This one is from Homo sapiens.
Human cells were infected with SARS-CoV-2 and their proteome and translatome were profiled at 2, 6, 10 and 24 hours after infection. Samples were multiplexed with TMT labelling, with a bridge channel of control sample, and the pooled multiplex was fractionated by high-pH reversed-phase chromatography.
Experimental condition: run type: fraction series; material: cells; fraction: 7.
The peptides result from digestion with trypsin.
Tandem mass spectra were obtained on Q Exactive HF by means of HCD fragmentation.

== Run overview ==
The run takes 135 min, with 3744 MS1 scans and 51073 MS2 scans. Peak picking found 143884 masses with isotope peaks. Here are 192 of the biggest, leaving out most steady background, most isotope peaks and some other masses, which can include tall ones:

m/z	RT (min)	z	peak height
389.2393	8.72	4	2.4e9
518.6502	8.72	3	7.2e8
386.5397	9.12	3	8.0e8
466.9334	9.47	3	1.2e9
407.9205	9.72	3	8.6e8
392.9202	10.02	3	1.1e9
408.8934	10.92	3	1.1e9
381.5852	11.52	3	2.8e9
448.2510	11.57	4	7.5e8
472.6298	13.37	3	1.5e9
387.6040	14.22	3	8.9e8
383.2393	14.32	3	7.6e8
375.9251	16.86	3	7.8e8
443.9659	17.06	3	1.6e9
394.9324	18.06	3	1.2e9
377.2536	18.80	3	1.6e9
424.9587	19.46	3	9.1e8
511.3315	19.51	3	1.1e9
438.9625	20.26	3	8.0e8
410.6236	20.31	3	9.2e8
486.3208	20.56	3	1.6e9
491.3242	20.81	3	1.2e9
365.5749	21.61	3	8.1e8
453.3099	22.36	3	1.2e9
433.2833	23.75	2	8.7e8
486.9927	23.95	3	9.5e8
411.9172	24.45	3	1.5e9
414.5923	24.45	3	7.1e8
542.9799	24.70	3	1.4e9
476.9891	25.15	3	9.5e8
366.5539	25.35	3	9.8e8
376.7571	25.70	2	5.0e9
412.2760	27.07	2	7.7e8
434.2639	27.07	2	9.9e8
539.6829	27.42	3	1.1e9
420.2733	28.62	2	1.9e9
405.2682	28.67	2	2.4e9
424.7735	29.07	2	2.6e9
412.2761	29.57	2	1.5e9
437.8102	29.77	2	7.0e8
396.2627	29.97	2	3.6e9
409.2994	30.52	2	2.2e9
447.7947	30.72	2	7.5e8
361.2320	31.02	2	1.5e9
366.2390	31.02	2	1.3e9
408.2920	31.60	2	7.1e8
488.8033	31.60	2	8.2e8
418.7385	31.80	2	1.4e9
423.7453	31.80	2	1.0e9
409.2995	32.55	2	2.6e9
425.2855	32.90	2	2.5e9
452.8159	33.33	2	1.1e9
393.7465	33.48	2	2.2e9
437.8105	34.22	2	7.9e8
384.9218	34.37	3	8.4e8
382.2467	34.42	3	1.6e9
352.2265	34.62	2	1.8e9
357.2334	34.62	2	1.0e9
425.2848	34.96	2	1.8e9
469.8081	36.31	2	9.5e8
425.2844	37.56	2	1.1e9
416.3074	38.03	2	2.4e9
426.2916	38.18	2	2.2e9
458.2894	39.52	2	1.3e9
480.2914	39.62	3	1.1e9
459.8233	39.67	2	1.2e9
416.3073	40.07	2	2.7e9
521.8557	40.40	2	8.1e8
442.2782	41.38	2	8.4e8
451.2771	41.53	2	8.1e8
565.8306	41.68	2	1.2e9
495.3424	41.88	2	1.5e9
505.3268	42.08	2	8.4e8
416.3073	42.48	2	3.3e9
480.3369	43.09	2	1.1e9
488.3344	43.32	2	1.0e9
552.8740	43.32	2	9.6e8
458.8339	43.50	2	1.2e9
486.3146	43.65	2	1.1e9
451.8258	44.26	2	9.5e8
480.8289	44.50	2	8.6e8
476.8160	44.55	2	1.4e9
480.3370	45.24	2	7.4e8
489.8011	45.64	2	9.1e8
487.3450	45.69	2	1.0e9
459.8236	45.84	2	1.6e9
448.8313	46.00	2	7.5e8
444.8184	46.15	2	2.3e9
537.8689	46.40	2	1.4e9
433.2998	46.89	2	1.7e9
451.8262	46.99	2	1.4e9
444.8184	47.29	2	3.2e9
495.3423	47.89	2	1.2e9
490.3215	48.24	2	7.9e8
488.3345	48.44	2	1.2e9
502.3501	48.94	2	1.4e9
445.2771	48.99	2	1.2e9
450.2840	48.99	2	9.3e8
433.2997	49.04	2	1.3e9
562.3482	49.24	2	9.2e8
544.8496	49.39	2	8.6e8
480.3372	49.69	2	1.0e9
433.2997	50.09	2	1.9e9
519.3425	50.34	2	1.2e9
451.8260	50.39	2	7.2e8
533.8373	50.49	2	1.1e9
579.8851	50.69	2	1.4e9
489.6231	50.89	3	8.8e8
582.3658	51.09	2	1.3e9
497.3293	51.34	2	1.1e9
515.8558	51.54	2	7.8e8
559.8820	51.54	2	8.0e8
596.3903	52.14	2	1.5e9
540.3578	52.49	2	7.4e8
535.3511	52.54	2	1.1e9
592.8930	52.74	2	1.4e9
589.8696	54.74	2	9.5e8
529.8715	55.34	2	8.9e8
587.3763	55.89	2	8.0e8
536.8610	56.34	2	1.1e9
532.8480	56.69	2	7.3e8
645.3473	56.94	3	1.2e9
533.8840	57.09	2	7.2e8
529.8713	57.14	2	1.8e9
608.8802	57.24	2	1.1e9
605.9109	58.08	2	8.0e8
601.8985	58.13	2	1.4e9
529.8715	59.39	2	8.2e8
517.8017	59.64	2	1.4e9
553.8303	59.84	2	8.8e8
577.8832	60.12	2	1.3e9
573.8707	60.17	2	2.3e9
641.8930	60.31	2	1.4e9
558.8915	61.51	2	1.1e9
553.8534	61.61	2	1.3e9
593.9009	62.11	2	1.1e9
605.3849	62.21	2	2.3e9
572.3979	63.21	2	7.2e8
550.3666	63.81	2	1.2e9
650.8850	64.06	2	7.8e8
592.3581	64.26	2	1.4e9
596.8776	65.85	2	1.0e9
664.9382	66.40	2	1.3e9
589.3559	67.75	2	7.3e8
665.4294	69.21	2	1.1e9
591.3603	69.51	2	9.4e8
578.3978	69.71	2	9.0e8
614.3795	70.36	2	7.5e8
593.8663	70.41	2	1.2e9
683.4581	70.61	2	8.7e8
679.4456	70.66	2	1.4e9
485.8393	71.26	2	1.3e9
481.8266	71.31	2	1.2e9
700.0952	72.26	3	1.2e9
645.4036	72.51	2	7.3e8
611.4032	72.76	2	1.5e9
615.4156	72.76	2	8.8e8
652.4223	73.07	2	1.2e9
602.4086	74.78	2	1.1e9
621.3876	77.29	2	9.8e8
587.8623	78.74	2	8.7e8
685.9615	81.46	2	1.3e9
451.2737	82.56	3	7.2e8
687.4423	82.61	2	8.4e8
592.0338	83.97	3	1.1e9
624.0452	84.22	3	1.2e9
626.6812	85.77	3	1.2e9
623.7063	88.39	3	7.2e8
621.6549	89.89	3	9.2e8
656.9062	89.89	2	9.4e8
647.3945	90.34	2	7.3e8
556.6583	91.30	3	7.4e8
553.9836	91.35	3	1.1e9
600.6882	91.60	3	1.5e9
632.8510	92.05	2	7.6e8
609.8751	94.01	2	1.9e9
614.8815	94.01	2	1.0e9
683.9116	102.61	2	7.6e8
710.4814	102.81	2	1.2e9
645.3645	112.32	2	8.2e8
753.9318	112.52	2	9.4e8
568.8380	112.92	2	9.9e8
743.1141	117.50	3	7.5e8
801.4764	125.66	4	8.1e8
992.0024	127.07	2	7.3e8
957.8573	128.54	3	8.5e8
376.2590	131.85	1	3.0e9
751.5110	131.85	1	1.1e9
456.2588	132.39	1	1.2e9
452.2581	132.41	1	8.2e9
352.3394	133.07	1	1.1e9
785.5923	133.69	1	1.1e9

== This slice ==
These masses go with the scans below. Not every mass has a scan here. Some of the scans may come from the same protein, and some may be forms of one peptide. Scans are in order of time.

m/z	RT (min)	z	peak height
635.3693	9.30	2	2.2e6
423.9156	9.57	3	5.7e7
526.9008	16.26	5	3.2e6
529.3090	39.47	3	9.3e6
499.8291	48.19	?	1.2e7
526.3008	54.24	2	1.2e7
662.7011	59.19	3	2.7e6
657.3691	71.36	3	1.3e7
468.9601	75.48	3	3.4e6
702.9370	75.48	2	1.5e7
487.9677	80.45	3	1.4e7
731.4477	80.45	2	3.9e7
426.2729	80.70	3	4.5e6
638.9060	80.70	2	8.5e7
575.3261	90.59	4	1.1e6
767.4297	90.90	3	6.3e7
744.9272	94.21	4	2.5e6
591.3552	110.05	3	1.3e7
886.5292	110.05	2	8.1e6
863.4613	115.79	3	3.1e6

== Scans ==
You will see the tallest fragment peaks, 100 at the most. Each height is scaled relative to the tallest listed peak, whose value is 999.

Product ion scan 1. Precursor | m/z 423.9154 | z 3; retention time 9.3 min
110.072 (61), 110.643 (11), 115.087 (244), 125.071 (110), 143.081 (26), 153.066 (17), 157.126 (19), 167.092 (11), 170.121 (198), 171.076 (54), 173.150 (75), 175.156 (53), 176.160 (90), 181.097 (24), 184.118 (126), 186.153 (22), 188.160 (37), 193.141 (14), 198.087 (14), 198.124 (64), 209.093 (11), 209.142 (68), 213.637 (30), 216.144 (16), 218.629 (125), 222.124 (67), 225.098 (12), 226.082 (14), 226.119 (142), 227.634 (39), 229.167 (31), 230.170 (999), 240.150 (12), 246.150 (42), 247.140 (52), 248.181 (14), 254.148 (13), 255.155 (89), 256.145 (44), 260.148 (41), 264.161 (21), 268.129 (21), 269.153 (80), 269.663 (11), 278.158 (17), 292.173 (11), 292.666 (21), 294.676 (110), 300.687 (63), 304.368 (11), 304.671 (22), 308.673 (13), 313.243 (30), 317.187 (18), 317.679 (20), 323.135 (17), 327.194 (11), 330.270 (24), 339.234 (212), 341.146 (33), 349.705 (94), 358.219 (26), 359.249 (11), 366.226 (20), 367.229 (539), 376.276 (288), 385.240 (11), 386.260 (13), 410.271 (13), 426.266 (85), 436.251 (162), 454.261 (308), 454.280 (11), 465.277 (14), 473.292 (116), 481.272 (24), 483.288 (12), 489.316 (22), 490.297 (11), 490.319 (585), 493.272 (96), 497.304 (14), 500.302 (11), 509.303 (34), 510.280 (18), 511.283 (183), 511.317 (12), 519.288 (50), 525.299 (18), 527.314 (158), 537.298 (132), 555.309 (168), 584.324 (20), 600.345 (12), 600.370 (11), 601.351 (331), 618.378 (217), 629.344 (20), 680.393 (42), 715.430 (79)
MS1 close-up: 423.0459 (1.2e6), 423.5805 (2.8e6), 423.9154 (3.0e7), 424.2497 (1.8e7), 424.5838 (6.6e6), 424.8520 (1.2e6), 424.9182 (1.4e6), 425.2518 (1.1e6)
Likeliest peptide: [+229.1629]-HSTPQNK[+229.1629] (99%)
Fragment assignments:
110.072  imm(H)
184.118  b1(2+)
198.124  PQ-CO internal
218.629  b2-H2O(2+)
226.119  PQ internal
227.634  b2(2+)
230.170  whole tag
269.153  b3-H2O(2+)
278.158  b3(2+)
317.679  b4-H2O(2+)
339.234  a1
349.705  y4-NH3(2+)
358.219  y4(2+)
359.249  y1-NH3
367.229  b1
376.276  y1
426.266  a2
436.251  b2-H2O
454.261  b2
473.292  y2-NH3
490.319  y2
527.314  a3
537.298  b3-H2O
555.309  b3
600.370  y3-H2O
601.351  y3-NH3
618.378  y3
715.430  y4

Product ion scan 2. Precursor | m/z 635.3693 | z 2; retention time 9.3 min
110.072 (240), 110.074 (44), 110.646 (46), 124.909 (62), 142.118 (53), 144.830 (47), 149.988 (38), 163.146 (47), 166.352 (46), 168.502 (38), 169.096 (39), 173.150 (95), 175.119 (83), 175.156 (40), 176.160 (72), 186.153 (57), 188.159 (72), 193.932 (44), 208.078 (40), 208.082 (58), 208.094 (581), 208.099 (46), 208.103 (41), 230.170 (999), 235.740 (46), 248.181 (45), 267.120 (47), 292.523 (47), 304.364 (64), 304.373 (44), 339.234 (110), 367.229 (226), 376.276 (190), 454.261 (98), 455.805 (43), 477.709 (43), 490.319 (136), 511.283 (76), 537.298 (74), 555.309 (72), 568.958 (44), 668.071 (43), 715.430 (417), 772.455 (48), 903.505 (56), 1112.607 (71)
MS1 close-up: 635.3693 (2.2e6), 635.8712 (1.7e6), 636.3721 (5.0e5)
Same neutral mass as scan 1, in a different charge state and at about the same time. Shared peaks include that scan's b1, b2, b3, y1, y2 and y4.
Likeliest peptide: [+229.1629]-HSTPQNK[+229.1629] (95%)
Fragment assignments:
110.072  imm(H)
230.170  whole tag
339.234  a1
367.229  b1
376.276  y1
454.261  b2
490.319  y2
537.298  b3-H2O
555.309  b3
715.430  y4
903.505  y6

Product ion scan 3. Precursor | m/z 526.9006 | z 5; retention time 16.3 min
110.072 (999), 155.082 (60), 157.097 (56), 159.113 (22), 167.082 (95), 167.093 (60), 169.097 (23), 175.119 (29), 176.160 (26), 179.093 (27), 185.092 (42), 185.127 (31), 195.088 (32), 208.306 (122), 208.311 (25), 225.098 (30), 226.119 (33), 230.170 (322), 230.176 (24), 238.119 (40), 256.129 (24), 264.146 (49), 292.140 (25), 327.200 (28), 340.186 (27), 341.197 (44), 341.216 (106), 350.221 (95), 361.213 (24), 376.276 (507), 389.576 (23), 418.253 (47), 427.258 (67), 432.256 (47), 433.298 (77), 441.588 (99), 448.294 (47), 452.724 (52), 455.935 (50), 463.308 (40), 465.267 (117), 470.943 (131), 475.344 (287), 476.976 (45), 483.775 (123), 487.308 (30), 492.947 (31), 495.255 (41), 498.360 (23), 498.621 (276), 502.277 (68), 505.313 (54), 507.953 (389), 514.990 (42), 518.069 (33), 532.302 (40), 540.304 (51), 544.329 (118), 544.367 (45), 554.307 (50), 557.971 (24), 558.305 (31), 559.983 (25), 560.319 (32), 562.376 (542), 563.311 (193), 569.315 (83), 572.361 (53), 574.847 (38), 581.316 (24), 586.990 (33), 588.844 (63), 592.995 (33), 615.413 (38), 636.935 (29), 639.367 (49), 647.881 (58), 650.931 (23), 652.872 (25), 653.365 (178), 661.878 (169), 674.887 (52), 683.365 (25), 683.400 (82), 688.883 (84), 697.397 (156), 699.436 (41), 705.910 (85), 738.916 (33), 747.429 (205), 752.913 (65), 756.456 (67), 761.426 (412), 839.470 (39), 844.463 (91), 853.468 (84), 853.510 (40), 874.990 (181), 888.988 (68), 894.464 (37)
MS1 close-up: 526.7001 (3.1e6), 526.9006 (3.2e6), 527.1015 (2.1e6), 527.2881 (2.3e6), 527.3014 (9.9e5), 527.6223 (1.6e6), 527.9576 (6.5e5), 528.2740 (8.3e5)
Likeliest peptide: [+229.1629]-RGQQQRPLEAQPSAPGHSVK[+229.1629] with an M+1 precursor (99%)
Fragment assignments:
110.072  imm(H)
155.082  PG internal
157.097  PS-CO internal
167.082  PS-H2O internal
167.093  GH-CO internal
169.097  AP internal
185.092  PS internal
195.088  GH internal
225.098  HS internal
226.119  QP internal
230.170  whole tag
238.119  PSA-H2O internal
256.129  PSA internal
292.140  PGH internal
340.186  PLE internal
341.216  y4-H2O(2+)
350.221  y4(2+)
376.276  y1
418.253  y6-H2O(2+)
427.258  y6(2+)
441.588  b9(3+)
465.267  b10(3+)
475.344  y2
483.775  b6-NH3(2+)
507.953  b11(3+)
532.302  b7-NH3(2+)
540.304  b12(3+)
544.367  y3-H2O
562.376  y3
569.315  b13(3+)
588.844  b8-NH3(2+)
592.995  b14(3+)
652.872  b9-H2O(2+)
653.365  b9-NH3(2+)
661.878  b9(2+)
688.883  b10-NH3(2+)
697.397  b10(2+)
699.436  y4
752.913  b11-NH3(2+)
756.456  y5
761.426  b11(2+)
844.463  b13-H2O(2+)
853.468  b13(2+)
853.510  y6
888.988  b14(2+)

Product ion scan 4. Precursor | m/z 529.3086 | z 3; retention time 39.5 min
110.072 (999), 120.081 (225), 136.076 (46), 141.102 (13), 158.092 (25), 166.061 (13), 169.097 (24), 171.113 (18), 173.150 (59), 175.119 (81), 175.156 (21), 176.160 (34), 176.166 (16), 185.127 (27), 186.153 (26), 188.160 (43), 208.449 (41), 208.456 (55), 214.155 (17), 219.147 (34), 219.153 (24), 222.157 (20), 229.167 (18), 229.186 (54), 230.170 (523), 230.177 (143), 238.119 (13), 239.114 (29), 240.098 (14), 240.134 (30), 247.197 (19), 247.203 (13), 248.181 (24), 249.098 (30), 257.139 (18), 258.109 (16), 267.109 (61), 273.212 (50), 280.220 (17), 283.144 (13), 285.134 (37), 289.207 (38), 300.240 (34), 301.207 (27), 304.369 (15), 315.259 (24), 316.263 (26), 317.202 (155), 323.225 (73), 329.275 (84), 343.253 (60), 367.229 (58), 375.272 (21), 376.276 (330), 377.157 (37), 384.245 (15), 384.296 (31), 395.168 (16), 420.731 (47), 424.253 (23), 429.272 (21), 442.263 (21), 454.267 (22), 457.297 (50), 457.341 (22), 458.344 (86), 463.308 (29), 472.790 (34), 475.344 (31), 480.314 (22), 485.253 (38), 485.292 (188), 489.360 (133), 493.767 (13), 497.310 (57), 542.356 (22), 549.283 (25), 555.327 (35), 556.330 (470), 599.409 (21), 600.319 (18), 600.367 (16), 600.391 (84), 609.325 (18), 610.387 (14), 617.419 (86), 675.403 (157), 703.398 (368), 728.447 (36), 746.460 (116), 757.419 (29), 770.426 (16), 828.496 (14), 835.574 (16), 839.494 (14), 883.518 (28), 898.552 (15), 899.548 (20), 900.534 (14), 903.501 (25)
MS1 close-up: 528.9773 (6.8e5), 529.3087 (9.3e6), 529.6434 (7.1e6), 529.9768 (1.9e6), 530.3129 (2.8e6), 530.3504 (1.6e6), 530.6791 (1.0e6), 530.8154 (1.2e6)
Likeliest peptide: [+229.1629]-SPAAFHEQIK[+229.1629] (99%)
Fragment assignments:
110.072  imm(H)
120.081  imm(F)
141.102  PA-CO internal
169.097  PA internal
230.170  whole tag
239.114  HE-CO internal
240.098  EQ-H2O internal
240.134  PAA internal
249.098  HE-H2O internal
257.139  FH-CO internal
258.109  EQ internal
267.109  HE internal
285.134  FH internal
289.207  a1
317.202  b1
376.276  y1
377.157  HEQ-H2O internal
395.168  HEQ internal
420.731  b6(2+)
442.263  y5(2+)
457.297  a3
485.253  b7(2+)
485.292  b3
489.360  y2
549.283  b8(2+)
556.330  b4
599.409  y3-H2O
600.391  y3-NH3
617.419  y3
675.403  a5
703.398  b5
728.447  y4-H2O
746.460  y4
883.518  y5

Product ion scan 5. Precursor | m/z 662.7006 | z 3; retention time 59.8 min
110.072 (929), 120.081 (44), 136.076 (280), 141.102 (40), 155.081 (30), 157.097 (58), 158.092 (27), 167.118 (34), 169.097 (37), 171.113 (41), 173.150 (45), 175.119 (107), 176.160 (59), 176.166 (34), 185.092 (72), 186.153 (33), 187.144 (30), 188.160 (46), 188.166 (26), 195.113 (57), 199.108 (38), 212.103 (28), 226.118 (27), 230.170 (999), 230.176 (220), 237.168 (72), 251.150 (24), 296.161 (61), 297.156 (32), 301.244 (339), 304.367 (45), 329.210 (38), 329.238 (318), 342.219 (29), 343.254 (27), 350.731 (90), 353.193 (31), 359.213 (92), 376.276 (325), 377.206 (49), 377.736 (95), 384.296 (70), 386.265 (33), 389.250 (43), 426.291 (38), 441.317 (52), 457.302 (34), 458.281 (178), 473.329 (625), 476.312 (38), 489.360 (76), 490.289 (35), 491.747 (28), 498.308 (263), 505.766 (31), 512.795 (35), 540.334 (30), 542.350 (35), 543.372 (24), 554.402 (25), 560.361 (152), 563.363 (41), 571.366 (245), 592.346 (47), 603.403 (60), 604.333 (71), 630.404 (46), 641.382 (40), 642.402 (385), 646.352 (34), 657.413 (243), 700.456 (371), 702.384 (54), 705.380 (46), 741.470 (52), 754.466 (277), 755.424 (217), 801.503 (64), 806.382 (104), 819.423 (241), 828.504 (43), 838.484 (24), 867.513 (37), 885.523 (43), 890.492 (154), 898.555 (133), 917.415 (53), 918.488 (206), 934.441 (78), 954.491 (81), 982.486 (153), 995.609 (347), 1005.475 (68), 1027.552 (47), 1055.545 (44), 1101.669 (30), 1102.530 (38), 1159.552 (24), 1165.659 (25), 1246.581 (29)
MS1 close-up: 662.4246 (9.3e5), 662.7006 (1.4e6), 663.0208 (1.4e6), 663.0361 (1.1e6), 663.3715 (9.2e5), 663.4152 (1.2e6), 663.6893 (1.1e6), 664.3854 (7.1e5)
Likeliest peptide: [+229.1629]-M[+15.9949]LNTNYHLPPSPK[+229.1629] (99%)
Fragment assignments:
110.072  imm(H)
136.076  imm(Y)
230.170  whole tag
237.168  y2(2+)
329.210  y4(2+)
376.276  y1
377.206  b1
377.736  y5(2+)
426.291  b2-CH4SO
473.329  y2
490.289  b2
540.334  b3-CH4SO
542.350  y3-H2O
560.361  y3
604.333  b3
641.382  b4-CH4SO
657.413  y4
705.380  b4
754.466  y5
755.424  b5-CH4SO
819.423  b5
918.488  b6-CH4SO
954.491  a6
982.486  b6
1055.545  b7-CH4SO

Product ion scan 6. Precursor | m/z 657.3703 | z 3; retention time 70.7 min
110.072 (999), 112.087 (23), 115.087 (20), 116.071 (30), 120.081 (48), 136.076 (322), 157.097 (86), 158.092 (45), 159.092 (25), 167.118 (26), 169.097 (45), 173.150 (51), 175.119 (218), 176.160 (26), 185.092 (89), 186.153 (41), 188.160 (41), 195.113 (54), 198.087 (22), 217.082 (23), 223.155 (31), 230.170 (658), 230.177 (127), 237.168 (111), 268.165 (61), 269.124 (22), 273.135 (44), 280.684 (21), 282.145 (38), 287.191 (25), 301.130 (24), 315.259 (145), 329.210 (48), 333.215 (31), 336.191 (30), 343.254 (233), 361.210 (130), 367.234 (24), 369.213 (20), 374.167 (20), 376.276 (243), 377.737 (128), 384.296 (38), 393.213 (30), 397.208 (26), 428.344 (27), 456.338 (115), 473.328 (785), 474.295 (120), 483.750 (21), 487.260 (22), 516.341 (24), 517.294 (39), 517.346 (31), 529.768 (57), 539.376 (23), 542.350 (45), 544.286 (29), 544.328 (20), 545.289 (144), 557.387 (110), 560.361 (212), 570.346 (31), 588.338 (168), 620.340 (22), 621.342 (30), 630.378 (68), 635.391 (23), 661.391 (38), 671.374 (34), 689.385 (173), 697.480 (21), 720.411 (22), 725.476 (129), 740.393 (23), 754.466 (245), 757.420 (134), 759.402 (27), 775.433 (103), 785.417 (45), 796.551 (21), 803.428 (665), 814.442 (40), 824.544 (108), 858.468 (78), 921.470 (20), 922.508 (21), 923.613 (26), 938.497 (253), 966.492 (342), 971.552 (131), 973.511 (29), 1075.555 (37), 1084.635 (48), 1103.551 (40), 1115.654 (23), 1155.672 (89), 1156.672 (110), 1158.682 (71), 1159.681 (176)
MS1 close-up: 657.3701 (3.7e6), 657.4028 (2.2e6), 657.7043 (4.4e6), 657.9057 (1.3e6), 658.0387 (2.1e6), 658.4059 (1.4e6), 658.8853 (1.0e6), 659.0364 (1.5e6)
Relative to scan 5, this peptide measures about 15.99 Da lighter. Shared peaks include scan 5's y1, y2, y2(2+), y3, y4(2+), y5 and y5(2+). Shifted by that mass: scan 5's b1 to 361.210, b2 to 474.295, b3 to 588.338, b4 to 689.385, b5 to 803.428.
Likeliest peptide: [+229.1629]-MLNTNYHLPPSPK[+229.1629] (99%)
Fragment assignments:
110.072  imm(H)
136.076  imm(Y)
157.097  PS-CO internal
167.118  PP-CO internal
185.092  PS internal
195.113  PP internal
230.170  whole tag
237.168  y2(2+)
273.135  YH-CO internal
280.684  y3(2+)
282.145  PPS internal
301.130  YH internal
329.210  y4(2+)
333.215  a1
361.210  b1
376.276  y1
377.737  y5(2+)
473.328  y2
474.295  b2
542.350  y3-H2O
560.361  y3
588.338  b3
661.391  a4
671.374  b4-H2O
689.385  b4
754.466  y5
775.433  a5
785.417  b5-H2O
803.428  b5
938.497  a6
966.492  b6
1075.555  a7
1103.551  b7

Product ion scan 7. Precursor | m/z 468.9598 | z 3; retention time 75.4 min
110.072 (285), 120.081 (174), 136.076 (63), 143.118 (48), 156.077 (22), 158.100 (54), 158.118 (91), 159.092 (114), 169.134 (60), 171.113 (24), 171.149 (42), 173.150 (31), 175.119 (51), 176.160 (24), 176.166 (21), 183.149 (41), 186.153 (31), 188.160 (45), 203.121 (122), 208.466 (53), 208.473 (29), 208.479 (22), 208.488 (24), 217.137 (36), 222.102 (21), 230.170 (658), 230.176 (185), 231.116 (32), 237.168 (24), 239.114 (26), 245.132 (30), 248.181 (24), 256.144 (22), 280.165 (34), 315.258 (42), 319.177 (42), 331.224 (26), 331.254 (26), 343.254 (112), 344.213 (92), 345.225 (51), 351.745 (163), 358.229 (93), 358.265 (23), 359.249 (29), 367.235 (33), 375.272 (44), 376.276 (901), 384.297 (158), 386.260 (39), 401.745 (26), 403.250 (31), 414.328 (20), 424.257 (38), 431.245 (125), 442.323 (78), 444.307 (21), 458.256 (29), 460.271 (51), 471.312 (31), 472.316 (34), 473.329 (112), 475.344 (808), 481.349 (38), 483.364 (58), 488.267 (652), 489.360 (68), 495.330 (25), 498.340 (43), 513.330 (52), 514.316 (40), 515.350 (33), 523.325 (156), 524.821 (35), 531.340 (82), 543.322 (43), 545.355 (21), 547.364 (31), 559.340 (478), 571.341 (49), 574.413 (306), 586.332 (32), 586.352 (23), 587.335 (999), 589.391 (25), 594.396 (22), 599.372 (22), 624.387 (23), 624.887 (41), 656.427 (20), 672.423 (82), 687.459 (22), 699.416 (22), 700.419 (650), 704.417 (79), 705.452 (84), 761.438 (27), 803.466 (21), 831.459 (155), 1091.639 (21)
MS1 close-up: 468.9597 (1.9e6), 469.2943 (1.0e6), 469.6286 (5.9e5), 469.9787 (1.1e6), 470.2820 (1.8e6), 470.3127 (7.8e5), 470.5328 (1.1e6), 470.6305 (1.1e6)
Likeliest peptide: [+229.1629]-NSGVLMVVK[+229.1629] (99%)
Fragment assignments:
203.121  MV-CO internal
217.137  LM-CO internal
230.170  whole tag
231.116  MV internal
245.132  LM internal
344.213  b1
358.265  y1-H2O
359.249  y1-NH3
376.276  y1
403.250  a2
431.245  b2
460.271  a3
475.344  y2
488.267  b3
559.340  a4
574.413  y3
587.335  b4
672.423  a5
700.419  b5
705.452  y4
803.466  a6
831.459  b6

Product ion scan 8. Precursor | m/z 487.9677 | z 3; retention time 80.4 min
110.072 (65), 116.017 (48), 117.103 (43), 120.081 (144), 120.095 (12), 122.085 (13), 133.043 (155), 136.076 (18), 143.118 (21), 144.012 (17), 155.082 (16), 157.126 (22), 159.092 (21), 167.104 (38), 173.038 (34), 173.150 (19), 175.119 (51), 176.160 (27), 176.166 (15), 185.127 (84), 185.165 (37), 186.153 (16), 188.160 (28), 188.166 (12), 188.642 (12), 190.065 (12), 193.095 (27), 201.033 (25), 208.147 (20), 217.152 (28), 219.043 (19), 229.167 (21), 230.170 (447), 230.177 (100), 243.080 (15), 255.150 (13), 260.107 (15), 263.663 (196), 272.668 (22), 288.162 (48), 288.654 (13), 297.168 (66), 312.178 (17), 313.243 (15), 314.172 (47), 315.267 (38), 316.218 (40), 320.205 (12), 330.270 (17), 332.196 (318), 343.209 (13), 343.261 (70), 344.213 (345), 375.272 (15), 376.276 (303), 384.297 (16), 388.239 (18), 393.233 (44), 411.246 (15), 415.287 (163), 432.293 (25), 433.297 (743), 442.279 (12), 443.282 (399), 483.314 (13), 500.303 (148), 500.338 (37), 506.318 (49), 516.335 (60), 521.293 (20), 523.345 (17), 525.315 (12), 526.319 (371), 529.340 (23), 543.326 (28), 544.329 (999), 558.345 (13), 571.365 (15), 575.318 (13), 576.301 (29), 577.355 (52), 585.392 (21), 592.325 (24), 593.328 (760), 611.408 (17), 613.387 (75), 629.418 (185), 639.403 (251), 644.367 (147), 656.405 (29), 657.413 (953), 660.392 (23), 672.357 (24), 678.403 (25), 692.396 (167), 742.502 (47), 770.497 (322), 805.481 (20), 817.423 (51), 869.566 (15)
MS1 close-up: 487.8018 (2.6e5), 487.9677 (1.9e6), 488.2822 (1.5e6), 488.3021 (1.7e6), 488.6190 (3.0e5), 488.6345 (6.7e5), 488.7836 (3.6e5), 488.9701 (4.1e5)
Likeliest peptide: [+229.1629]-NVTLLVC[+57.0215]GK[+229.1629] (99%)
Fragment assignments:
133.043  imm(C(cam))
188.642  y1(2+)
217.152  y2(2+)
230.170  whole tag
260.107  VC[+57.0215] internal
288.654  y3-NH3(2+)
297.168  y3(2+)
316.218  a1
344.213  b1
376.276  y1
415.287  a2
433.297  y2
443.282  b2
516.335  a3
526.319  b3-H2O
544.329  b3
575.318  y3-H2O
576.301  y3-NH3
593.328  y3
629.418  a4
639.403  b4-H2O
657.413  b4
692.396  y4
742.502  a5
770.497  b5
805.481  y5
869.566  b6

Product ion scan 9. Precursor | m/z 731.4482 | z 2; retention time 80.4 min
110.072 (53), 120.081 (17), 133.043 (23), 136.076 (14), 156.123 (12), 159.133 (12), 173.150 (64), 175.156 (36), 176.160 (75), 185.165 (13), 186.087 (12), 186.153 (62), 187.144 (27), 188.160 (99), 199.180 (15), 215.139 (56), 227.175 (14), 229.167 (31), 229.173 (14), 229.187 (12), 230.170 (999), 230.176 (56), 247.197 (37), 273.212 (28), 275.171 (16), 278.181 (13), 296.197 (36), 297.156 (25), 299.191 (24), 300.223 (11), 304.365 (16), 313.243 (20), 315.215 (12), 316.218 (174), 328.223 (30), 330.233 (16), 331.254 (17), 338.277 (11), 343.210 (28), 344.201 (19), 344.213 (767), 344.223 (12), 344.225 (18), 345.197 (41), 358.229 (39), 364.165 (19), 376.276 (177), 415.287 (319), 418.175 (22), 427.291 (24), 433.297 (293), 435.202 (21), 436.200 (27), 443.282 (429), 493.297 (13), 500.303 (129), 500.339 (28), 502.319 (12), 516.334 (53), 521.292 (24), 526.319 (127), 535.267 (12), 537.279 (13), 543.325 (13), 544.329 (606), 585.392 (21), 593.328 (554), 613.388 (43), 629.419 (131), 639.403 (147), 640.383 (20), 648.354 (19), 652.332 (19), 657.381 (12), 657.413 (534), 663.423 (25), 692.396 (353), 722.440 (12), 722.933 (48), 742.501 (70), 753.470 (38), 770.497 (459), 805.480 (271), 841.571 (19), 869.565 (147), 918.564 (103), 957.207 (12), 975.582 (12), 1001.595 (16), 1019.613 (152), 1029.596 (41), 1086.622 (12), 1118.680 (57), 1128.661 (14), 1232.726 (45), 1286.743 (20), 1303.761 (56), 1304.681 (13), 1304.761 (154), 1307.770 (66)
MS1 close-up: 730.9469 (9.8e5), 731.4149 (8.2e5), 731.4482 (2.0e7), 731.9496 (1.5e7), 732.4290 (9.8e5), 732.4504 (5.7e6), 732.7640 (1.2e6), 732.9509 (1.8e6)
Same neutral mass as scan 8, at another charge and at about the same time. Shared peaks include that scan's b4, b5, b6, y1, y2, y3, y4 and y5.
Likeliest peptide: [+229.1629]-NVTLLVC[+57.0215]GK[+229.1629] (99%)
Fragment assignments:
133.043  imm(C(cam))
187.144  TL-CO internal
199.180  LL-CO internal
215.139  TL internal
227.175  LL internal
230.170  whole tag
316.218  a1
328.223  TLL internal
344.213  b1
376.276  y1
415.287  a2
427.291  VTLL internal
433.297  y2
443.282  b2
516.334  a3
526.319  b3-H2O
544.329  b3
593.328  y3
629.419  a4
639.403  b4-H2O
640.383  b4-NH3
657.413  b4
692.396  y4
722.440  precursor-H2O(2+)
722.933  precursor-NH3(2+)
742.501  a5
753.470  b5-NH3
770.497  b5
805.480  y5
841.571  a6
869.565  b6
918.564  y6
1001.595  y7-H2O
1019.613  y7
1029.596  b7
1086.622  b8
1118.680  y8

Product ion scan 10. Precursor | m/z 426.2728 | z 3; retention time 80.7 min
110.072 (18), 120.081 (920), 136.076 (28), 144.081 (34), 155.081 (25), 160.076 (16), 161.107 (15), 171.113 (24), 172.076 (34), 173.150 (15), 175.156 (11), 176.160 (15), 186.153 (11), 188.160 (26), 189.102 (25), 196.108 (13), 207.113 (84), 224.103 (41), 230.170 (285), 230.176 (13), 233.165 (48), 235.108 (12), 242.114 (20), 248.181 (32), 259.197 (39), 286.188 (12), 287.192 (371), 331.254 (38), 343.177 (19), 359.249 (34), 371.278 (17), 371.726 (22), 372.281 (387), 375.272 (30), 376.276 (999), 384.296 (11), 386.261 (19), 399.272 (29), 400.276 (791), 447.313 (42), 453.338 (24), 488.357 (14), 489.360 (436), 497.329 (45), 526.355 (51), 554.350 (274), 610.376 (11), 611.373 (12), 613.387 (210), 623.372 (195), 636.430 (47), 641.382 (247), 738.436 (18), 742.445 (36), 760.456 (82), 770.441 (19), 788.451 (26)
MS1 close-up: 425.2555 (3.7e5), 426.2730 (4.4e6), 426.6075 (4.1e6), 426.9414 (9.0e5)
Likeliest peptide: [+229.1629]-GLPGSFIK[+229.1629] (99%)
Fragment assignments:
120.081  imm(F)
155.081  PG internal
207.113  SF-CO internal
224.103  PGS-H2O internal
230.170  whole tag
235.108  SF internal
242.114  PGS internal
259.197  a1
287.192  b1
359.249  y1-NH3
372.281  a2
376.276  y1
400.276  b2
489.360  y2
497.329  b3
526.355  a4
554.350  b4
613.387  a5
623.372  b5-H2O
636.430  y3
641.382  b5
760.456  a6
770.441  b6-H2O
788.451  b6

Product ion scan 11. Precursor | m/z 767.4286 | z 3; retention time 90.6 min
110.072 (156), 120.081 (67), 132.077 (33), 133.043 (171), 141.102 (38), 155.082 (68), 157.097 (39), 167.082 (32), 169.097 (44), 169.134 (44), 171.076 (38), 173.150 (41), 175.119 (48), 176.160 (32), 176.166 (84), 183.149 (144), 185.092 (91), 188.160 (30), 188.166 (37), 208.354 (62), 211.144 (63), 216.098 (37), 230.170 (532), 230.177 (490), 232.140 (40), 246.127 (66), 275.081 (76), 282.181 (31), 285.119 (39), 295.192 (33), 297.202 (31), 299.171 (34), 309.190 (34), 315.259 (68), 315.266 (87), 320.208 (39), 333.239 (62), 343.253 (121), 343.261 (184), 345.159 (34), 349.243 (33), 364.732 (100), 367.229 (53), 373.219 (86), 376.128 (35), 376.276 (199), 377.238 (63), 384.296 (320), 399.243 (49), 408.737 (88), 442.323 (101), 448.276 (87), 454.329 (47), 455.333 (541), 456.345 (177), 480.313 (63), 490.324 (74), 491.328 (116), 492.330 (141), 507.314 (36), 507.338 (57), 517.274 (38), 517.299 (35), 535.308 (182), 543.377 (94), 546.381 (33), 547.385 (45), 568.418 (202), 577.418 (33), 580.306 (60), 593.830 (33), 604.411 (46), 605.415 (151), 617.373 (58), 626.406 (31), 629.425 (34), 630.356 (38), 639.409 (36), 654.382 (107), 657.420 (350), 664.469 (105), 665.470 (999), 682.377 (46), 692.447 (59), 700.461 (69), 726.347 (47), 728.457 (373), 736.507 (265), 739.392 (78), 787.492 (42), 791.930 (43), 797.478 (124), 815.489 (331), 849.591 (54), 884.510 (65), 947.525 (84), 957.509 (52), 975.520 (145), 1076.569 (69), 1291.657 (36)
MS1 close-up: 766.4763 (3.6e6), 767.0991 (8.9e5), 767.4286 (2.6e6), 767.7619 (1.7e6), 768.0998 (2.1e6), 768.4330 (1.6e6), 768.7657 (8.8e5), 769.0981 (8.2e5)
Likeliest peptide: [+229.1629]-HIHQALQEAAVQ[+0.9840]LLGVEGR with an M+1 precursor (40%)
Fragment assignments:
110.072  imm(H)
175.119  y1
230.170  whole tag
232.140  y2
309.190  b3(2+)
367.229  b1
373.219  b4(2+)
408.737  b5(2+)
480.313  b2
517.274  y5
593.830  b8(2+)
617.373  b3
630.356  y6

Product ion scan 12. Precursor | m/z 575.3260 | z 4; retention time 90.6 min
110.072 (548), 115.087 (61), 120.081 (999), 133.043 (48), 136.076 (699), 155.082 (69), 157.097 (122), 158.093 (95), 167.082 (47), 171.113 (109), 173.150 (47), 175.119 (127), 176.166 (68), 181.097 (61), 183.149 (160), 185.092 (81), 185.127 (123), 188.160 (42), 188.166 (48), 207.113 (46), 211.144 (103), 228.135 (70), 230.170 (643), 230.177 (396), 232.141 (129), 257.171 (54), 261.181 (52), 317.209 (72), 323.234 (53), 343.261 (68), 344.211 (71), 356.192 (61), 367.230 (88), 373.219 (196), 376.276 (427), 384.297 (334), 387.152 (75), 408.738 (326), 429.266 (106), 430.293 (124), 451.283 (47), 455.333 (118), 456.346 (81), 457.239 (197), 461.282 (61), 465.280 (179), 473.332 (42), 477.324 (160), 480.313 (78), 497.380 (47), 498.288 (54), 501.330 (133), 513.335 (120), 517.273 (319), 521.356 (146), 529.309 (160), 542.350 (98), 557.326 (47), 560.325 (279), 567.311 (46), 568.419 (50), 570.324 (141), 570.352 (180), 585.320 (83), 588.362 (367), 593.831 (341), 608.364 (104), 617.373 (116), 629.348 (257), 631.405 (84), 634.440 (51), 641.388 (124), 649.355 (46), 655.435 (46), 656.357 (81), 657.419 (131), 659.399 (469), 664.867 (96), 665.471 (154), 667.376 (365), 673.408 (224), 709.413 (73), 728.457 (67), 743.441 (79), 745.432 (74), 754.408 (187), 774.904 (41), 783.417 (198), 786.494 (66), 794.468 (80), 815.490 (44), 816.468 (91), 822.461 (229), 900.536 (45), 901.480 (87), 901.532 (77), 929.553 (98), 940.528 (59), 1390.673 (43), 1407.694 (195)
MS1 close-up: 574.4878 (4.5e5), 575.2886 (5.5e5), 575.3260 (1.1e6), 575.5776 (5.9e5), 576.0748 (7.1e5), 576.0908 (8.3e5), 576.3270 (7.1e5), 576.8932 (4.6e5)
Likeliest peptide: [+229.1629]-HIHQALQEAAVQLLGVEGR (99%)
Fragment assignments:
110.072  imm(H)
158.093  y1-NH3
175.119  y1
181.097  y3(2+)
230.170  whole tag
232.141  y2
367.230  b1
373.219  b4(2+)
408.738  b5(2+)
465.280  b6(2+)
480.313  b2
517.273  y5
529.309  b7(2+)
585.320  b8-NH3(2+)
593.831  b8(2+)
617.373  b3
629.348  b9(2+)
656.357  b10-NH3(2+)
664.867  b10(2+)
743.441  y7
745.432  b4
816.468  b5
901.480  y17-NH3(2+)
929.553  b6
Another precursor seems to contribute: [+229.1629]-TTQIINITMTK[+229.1629] (3+), giving y1 376.276, y2 477.324, b3 560.325, y3 608.364, b4 673.408, y4 709.413, b5 786.494, b6 900.536

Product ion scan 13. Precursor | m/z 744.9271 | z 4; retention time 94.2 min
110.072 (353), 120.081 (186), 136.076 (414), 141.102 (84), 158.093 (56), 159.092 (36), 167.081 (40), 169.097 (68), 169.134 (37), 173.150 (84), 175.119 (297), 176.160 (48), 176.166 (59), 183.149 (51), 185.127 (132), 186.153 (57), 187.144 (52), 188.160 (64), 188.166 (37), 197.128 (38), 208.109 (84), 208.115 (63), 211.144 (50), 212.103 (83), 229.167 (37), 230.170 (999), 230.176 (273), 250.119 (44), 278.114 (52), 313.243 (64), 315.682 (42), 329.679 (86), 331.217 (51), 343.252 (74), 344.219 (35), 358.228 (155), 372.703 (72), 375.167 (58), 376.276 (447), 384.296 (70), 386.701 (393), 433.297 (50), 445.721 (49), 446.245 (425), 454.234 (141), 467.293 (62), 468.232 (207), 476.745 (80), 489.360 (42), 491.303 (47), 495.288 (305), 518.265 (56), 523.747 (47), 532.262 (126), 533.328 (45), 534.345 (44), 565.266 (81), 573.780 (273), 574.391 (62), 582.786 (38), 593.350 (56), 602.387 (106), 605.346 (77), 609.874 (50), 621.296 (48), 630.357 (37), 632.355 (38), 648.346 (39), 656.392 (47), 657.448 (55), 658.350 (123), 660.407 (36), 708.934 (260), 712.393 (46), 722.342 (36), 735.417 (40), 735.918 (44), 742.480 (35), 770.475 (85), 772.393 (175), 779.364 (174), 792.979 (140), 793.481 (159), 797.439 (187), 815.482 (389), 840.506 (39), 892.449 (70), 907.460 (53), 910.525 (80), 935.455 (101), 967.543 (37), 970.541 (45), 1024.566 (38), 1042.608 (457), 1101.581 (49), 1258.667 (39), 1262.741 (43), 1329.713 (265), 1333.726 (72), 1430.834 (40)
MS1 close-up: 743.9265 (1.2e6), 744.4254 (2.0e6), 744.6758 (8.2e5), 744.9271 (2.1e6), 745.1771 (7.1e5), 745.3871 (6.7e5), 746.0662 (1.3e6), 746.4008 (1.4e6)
Likeliest peptide: [+229.1629]-QHYNYQTILPAPFK[+229.1629]PLNDK[+229.1629] with an M+2 precursor (99%)
Fragment assignments:
110.072  imm(H)
120.081  imm(F)
136.076  imm(Y)
230.170  whole tag
329.679  b3(2+)
358.228  b1
376.276  y1
386.701  b4(2+)
467.293  a2
468.232  b5(2+)
491.303  y2
495.288  b2
523.747  b6-NH3(2+)
532.262  b6(2+)
573.780  b7-H2O(2+)
582.786  b7(2+)
602.387  PFK[+229.1629] internal
605.346  y3
630.357  a3
658.350  b3
660.407  y7(2+)
708.934  y8(2+)
770.475  PAPFK[+229.1629] internal
772.393  b4
792.979  y10(2+)
793.481  y10(2+) iso1
815.482  y5
907.460  a5
935.455  b5

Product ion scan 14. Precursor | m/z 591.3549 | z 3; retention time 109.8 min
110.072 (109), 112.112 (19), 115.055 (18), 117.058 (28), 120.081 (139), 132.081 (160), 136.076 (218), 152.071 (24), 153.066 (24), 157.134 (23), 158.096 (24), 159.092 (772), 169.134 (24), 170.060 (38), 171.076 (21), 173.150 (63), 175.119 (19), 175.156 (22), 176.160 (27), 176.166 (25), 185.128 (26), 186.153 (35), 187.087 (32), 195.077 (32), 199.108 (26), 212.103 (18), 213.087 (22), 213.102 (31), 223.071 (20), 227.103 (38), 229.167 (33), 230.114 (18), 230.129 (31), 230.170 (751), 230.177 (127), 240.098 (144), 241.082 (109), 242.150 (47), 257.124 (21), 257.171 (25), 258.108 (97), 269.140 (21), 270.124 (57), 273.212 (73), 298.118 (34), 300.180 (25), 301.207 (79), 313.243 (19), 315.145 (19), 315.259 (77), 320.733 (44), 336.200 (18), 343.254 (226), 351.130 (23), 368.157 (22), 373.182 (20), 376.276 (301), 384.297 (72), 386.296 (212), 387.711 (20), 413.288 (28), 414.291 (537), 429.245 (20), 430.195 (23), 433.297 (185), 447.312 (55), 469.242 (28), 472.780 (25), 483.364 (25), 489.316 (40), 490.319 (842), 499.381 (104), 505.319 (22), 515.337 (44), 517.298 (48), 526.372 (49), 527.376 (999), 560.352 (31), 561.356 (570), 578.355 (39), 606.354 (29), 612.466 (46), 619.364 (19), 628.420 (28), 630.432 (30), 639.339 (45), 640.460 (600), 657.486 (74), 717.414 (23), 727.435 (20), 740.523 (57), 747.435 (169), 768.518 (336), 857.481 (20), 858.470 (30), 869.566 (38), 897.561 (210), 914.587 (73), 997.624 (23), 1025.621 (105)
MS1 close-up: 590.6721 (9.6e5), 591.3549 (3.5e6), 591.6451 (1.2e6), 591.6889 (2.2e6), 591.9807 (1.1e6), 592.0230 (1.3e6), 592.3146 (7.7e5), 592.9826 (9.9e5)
Likeliest peptide: [+229.1629]-LALLQEQWAGGK[+229.1629] (99%)
Fragment assignments:
157.134  AL-CO internal
159.092  imm(W)
185.128  AL internal
230.114  QE-CO internal
230.170  whole tag
240.098  QE-H2O internal
242.150  LQ internal
258.108  QE internal
315.145  QW internal
315.259  a1
343.254  b1
376.276  y1
386.296  a2
414.291  b2
433.297  y2
490.319  y3
499.381  a3
527.376  b3
561.356  y4
612.466  a4
640.460  b4
740.523  a5
747.435  y5
768.518  b5
858.470  y6-NH3
869.566  a6
897.561  b6
997.624  a7
1025.621  b7

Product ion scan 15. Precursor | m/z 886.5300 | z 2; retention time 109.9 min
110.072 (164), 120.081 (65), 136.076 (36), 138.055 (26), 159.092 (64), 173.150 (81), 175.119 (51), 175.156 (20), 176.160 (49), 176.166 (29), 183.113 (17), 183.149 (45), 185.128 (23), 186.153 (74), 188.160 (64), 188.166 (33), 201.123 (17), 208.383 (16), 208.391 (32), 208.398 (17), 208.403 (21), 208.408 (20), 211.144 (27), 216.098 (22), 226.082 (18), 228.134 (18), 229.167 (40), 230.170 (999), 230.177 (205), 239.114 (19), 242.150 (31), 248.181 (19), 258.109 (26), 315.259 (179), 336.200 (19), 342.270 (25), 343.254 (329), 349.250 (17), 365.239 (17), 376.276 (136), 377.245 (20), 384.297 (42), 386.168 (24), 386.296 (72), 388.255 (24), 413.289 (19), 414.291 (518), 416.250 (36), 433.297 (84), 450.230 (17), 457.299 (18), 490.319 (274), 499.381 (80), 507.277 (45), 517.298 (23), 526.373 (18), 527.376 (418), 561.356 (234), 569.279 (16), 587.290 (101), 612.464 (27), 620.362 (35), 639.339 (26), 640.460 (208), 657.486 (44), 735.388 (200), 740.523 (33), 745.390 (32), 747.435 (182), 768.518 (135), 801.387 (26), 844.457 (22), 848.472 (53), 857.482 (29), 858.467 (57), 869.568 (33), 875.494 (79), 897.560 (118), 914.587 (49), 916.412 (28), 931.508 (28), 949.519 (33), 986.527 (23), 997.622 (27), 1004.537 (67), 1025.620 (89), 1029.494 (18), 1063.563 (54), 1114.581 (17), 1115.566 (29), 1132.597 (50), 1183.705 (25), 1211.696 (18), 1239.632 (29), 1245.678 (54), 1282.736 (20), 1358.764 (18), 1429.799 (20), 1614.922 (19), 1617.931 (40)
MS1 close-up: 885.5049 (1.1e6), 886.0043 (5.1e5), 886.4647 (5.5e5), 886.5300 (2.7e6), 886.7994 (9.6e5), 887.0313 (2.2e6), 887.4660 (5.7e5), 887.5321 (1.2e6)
Same neutral mass as scan 14, at another charge and at about the same time. Shared peaks include that scan's b5, b6, b7, y1, y2, y3, y4 and y5.
Likeliest peptide: [+229.1629]-LALLQEQWAGGK[+229.1629] (99%)
Fragment assignments:
159.092  imm(W)
185.128  AL internal
230.170  whole tag
242.150  LQ internal
258.109  QE internal
315.259  a1
343.254  b1
376.276  y1
386.168  QEQ internal
386.296  a2
414.291  b2
433.297  y2
490.319  y3
499.381  a3
527.376  b3
561.356  y4
612.464  a4
640.460  b4
740.523  a5
747.435  y5
768.518  b5
858.467  y6-NH3
869.568  a6
875.494  y6
897.560  b6
986.527  y7-H2O
997.622  a7
1004.537  y7
1025.620  b7
1114.581  y8-H2O
1115.566  y8-NH3
1132.597  y8
1183.705  a8
1211.696  b8
1245.678  y9
1282.736  b9
1358.764  y10
1429.799  y11

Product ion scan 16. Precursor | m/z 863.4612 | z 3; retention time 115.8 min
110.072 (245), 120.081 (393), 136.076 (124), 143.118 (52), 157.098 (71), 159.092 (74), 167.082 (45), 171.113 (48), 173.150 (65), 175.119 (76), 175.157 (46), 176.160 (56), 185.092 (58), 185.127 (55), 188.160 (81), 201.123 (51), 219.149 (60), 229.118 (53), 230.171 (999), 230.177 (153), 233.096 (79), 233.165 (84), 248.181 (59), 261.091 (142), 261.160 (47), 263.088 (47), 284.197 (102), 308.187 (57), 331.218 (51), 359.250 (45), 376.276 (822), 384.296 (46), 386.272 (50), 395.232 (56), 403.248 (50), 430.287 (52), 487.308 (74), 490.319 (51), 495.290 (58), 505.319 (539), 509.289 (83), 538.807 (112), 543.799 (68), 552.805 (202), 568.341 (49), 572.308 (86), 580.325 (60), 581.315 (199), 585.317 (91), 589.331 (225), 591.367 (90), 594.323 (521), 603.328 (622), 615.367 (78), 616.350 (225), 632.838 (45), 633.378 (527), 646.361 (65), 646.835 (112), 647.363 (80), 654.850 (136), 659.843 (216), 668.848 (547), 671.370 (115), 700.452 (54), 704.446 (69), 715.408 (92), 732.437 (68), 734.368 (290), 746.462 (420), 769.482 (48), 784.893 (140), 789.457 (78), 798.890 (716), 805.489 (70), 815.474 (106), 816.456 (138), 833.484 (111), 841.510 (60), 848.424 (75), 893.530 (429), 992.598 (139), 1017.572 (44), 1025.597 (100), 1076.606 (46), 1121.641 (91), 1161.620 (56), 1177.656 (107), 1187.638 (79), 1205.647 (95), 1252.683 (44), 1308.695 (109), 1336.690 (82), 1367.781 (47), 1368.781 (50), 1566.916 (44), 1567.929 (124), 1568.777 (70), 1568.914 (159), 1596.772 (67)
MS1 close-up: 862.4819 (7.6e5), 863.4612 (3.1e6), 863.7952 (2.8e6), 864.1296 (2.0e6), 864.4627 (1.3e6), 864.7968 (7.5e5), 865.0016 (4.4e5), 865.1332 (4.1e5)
Likeliest peptide: [+229.1629]-RQAFTPSSTMMEVFLQEK[+229.1629] (99%)
Fragment assignments:
120.081  imm(F)
157.098  PS-CO internal
167.082  PS-H2O internal
185.092  PS internal
201.123  EV-CO internal
229.118  EV internal
230.171  whole tag
233.096  TM internal
233.165  FL-CO internal
261.091  ME internal
261.160  FL internal
263.088  MM internal
308.187  y3-H2O(2+)
359.250  y1-NH3
376.276  y1
386.272  b1
487.308  y2-H2O
505.319  y2
509.289  b7(2+)
543.799  b8-H2O(2+)
552.805  b8(2+)
568.341  b3-NH3
594.323  b9-H2O(2+)
603.328  b9(2+)
615.367  y3-H2O
616.350  y3-NH3
633.378  y3
659.843  b10-H2O(2+)
668.848  b10(2+)
704.446  a4
715.408  b4-NH3
732.437  b4
734.368  b11(2+)
746.462  y4
798.890  b12(2+)
805.489  a5
815.474  b5-H2O
816.456  b5-NH3
833.484  b5
848.424  b13(2+)
893.530  y5
992.598  y6
1017.572  b7
1121.641  y7
1177.656  a9
1187.638  b9-H2O
1205.647  b9
1252.683  y8
1308.695  a10
1336.690  b10
1568.777  a12
1596.772  b12

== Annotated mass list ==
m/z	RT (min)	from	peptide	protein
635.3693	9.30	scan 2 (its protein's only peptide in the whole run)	[+229.1629]-HSTPQNK[+229.1629]	DNTTIP2 (rests on one peptide)
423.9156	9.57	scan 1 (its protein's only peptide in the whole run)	[+229.1629]-HSTPQNK[+229.1629]	DNTTIP2 (rests on one peptide)
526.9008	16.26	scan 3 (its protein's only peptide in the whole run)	[+229.1629]-RGQQQRPLEAQPSAPGHSVK[+229.1629] with an M+1 precursor	MRTFB (rests on one peptide)
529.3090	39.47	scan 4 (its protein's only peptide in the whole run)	[+229.1629]-SPAAFHEQIK[+229.1629]	MRTFB (rests on one peptide)
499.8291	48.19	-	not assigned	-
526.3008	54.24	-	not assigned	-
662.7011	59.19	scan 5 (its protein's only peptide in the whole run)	[+229.1629]-M[+15.9949]LNTNYHLPPSPK[+229.1629]	MT-ATP8 (rests on one peptide)
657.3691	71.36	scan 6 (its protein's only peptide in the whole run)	[+229.1629]-MLNTNYHLPPSPK[+229.1629]	MT-ATP8 (rests on one peptide)
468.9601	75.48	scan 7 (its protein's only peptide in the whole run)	[+229.1629]-NSGVLMVVK[+229.1629]	CMC1 (rests on one peptide)
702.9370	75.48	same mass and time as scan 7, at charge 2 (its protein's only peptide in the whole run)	[+229.1629]-NSGVLMVVK[+229.1629]	CMC1 (rests on one peptide)
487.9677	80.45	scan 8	[+229.1629]-NVTLLVC[+57.0215]GK[+229.1629]	PDZK1 (or a close relative)
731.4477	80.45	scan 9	[+229.1629]-NVTLLVC[+57.0215]GK[+229.1629]	PDZK1 (or a close relative)
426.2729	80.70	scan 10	[+229.1629]-GLPGSFIK[+229.1629]	PDZK1 (or a close relative)
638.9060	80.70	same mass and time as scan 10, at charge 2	[+229.1629]-GLPGSFIK[+229.1629]	PDZK1 (or a close relative)
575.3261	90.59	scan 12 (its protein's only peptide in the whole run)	[+229.1629]-HIHQALQEAAVQLLGVEGR	FARS2 (rests on one peptide)
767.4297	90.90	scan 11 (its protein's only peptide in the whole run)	[+229.1629]-HIHQALQEAAVQ[+0.9840]LLGVEGR with an M+1 precursor (only a guess)	FARS2, if the peptide is right (rests on one peptide)
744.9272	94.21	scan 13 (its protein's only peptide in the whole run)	[+229.1629]-QHYNYQTILPAPFK[+229.1629]PLNDK[+229.1629] with an M+2 precursor	MRTFB (rests on one peptide)
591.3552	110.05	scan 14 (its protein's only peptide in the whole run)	[+229.1629]-LALLQEQWAGGK[+229.1629]	SRA1 (rests on one peptide)
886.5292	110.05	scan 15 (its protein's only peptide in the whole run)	[+229.1629]-LALLQEQWAGGK[+229.1629]	SRA1 (rests on one peptide)
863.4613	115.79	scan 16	[+229.1629]-RQAFTPSSTMMEVFLQEK[+229.1629]	UBAP2L (or a close relative)

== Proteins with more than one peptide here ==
- Scans 3, 4 and 13: 3 peptides of Myocardin-related transcription factor B (MRTFB, Q9ULH7). These scans cover residues 66-75, 336-354 and 596-615 of its 1088 residues.
- Scans 8, 9 and 10: 2 peptides of Na(+)/H(+) exchange regulatory cofactor NHE-RF3 (PDZK1, Q5T2W1). These scans cover residues 397-404 and 449-457 of its 519 residues. Each could also come from a close relative.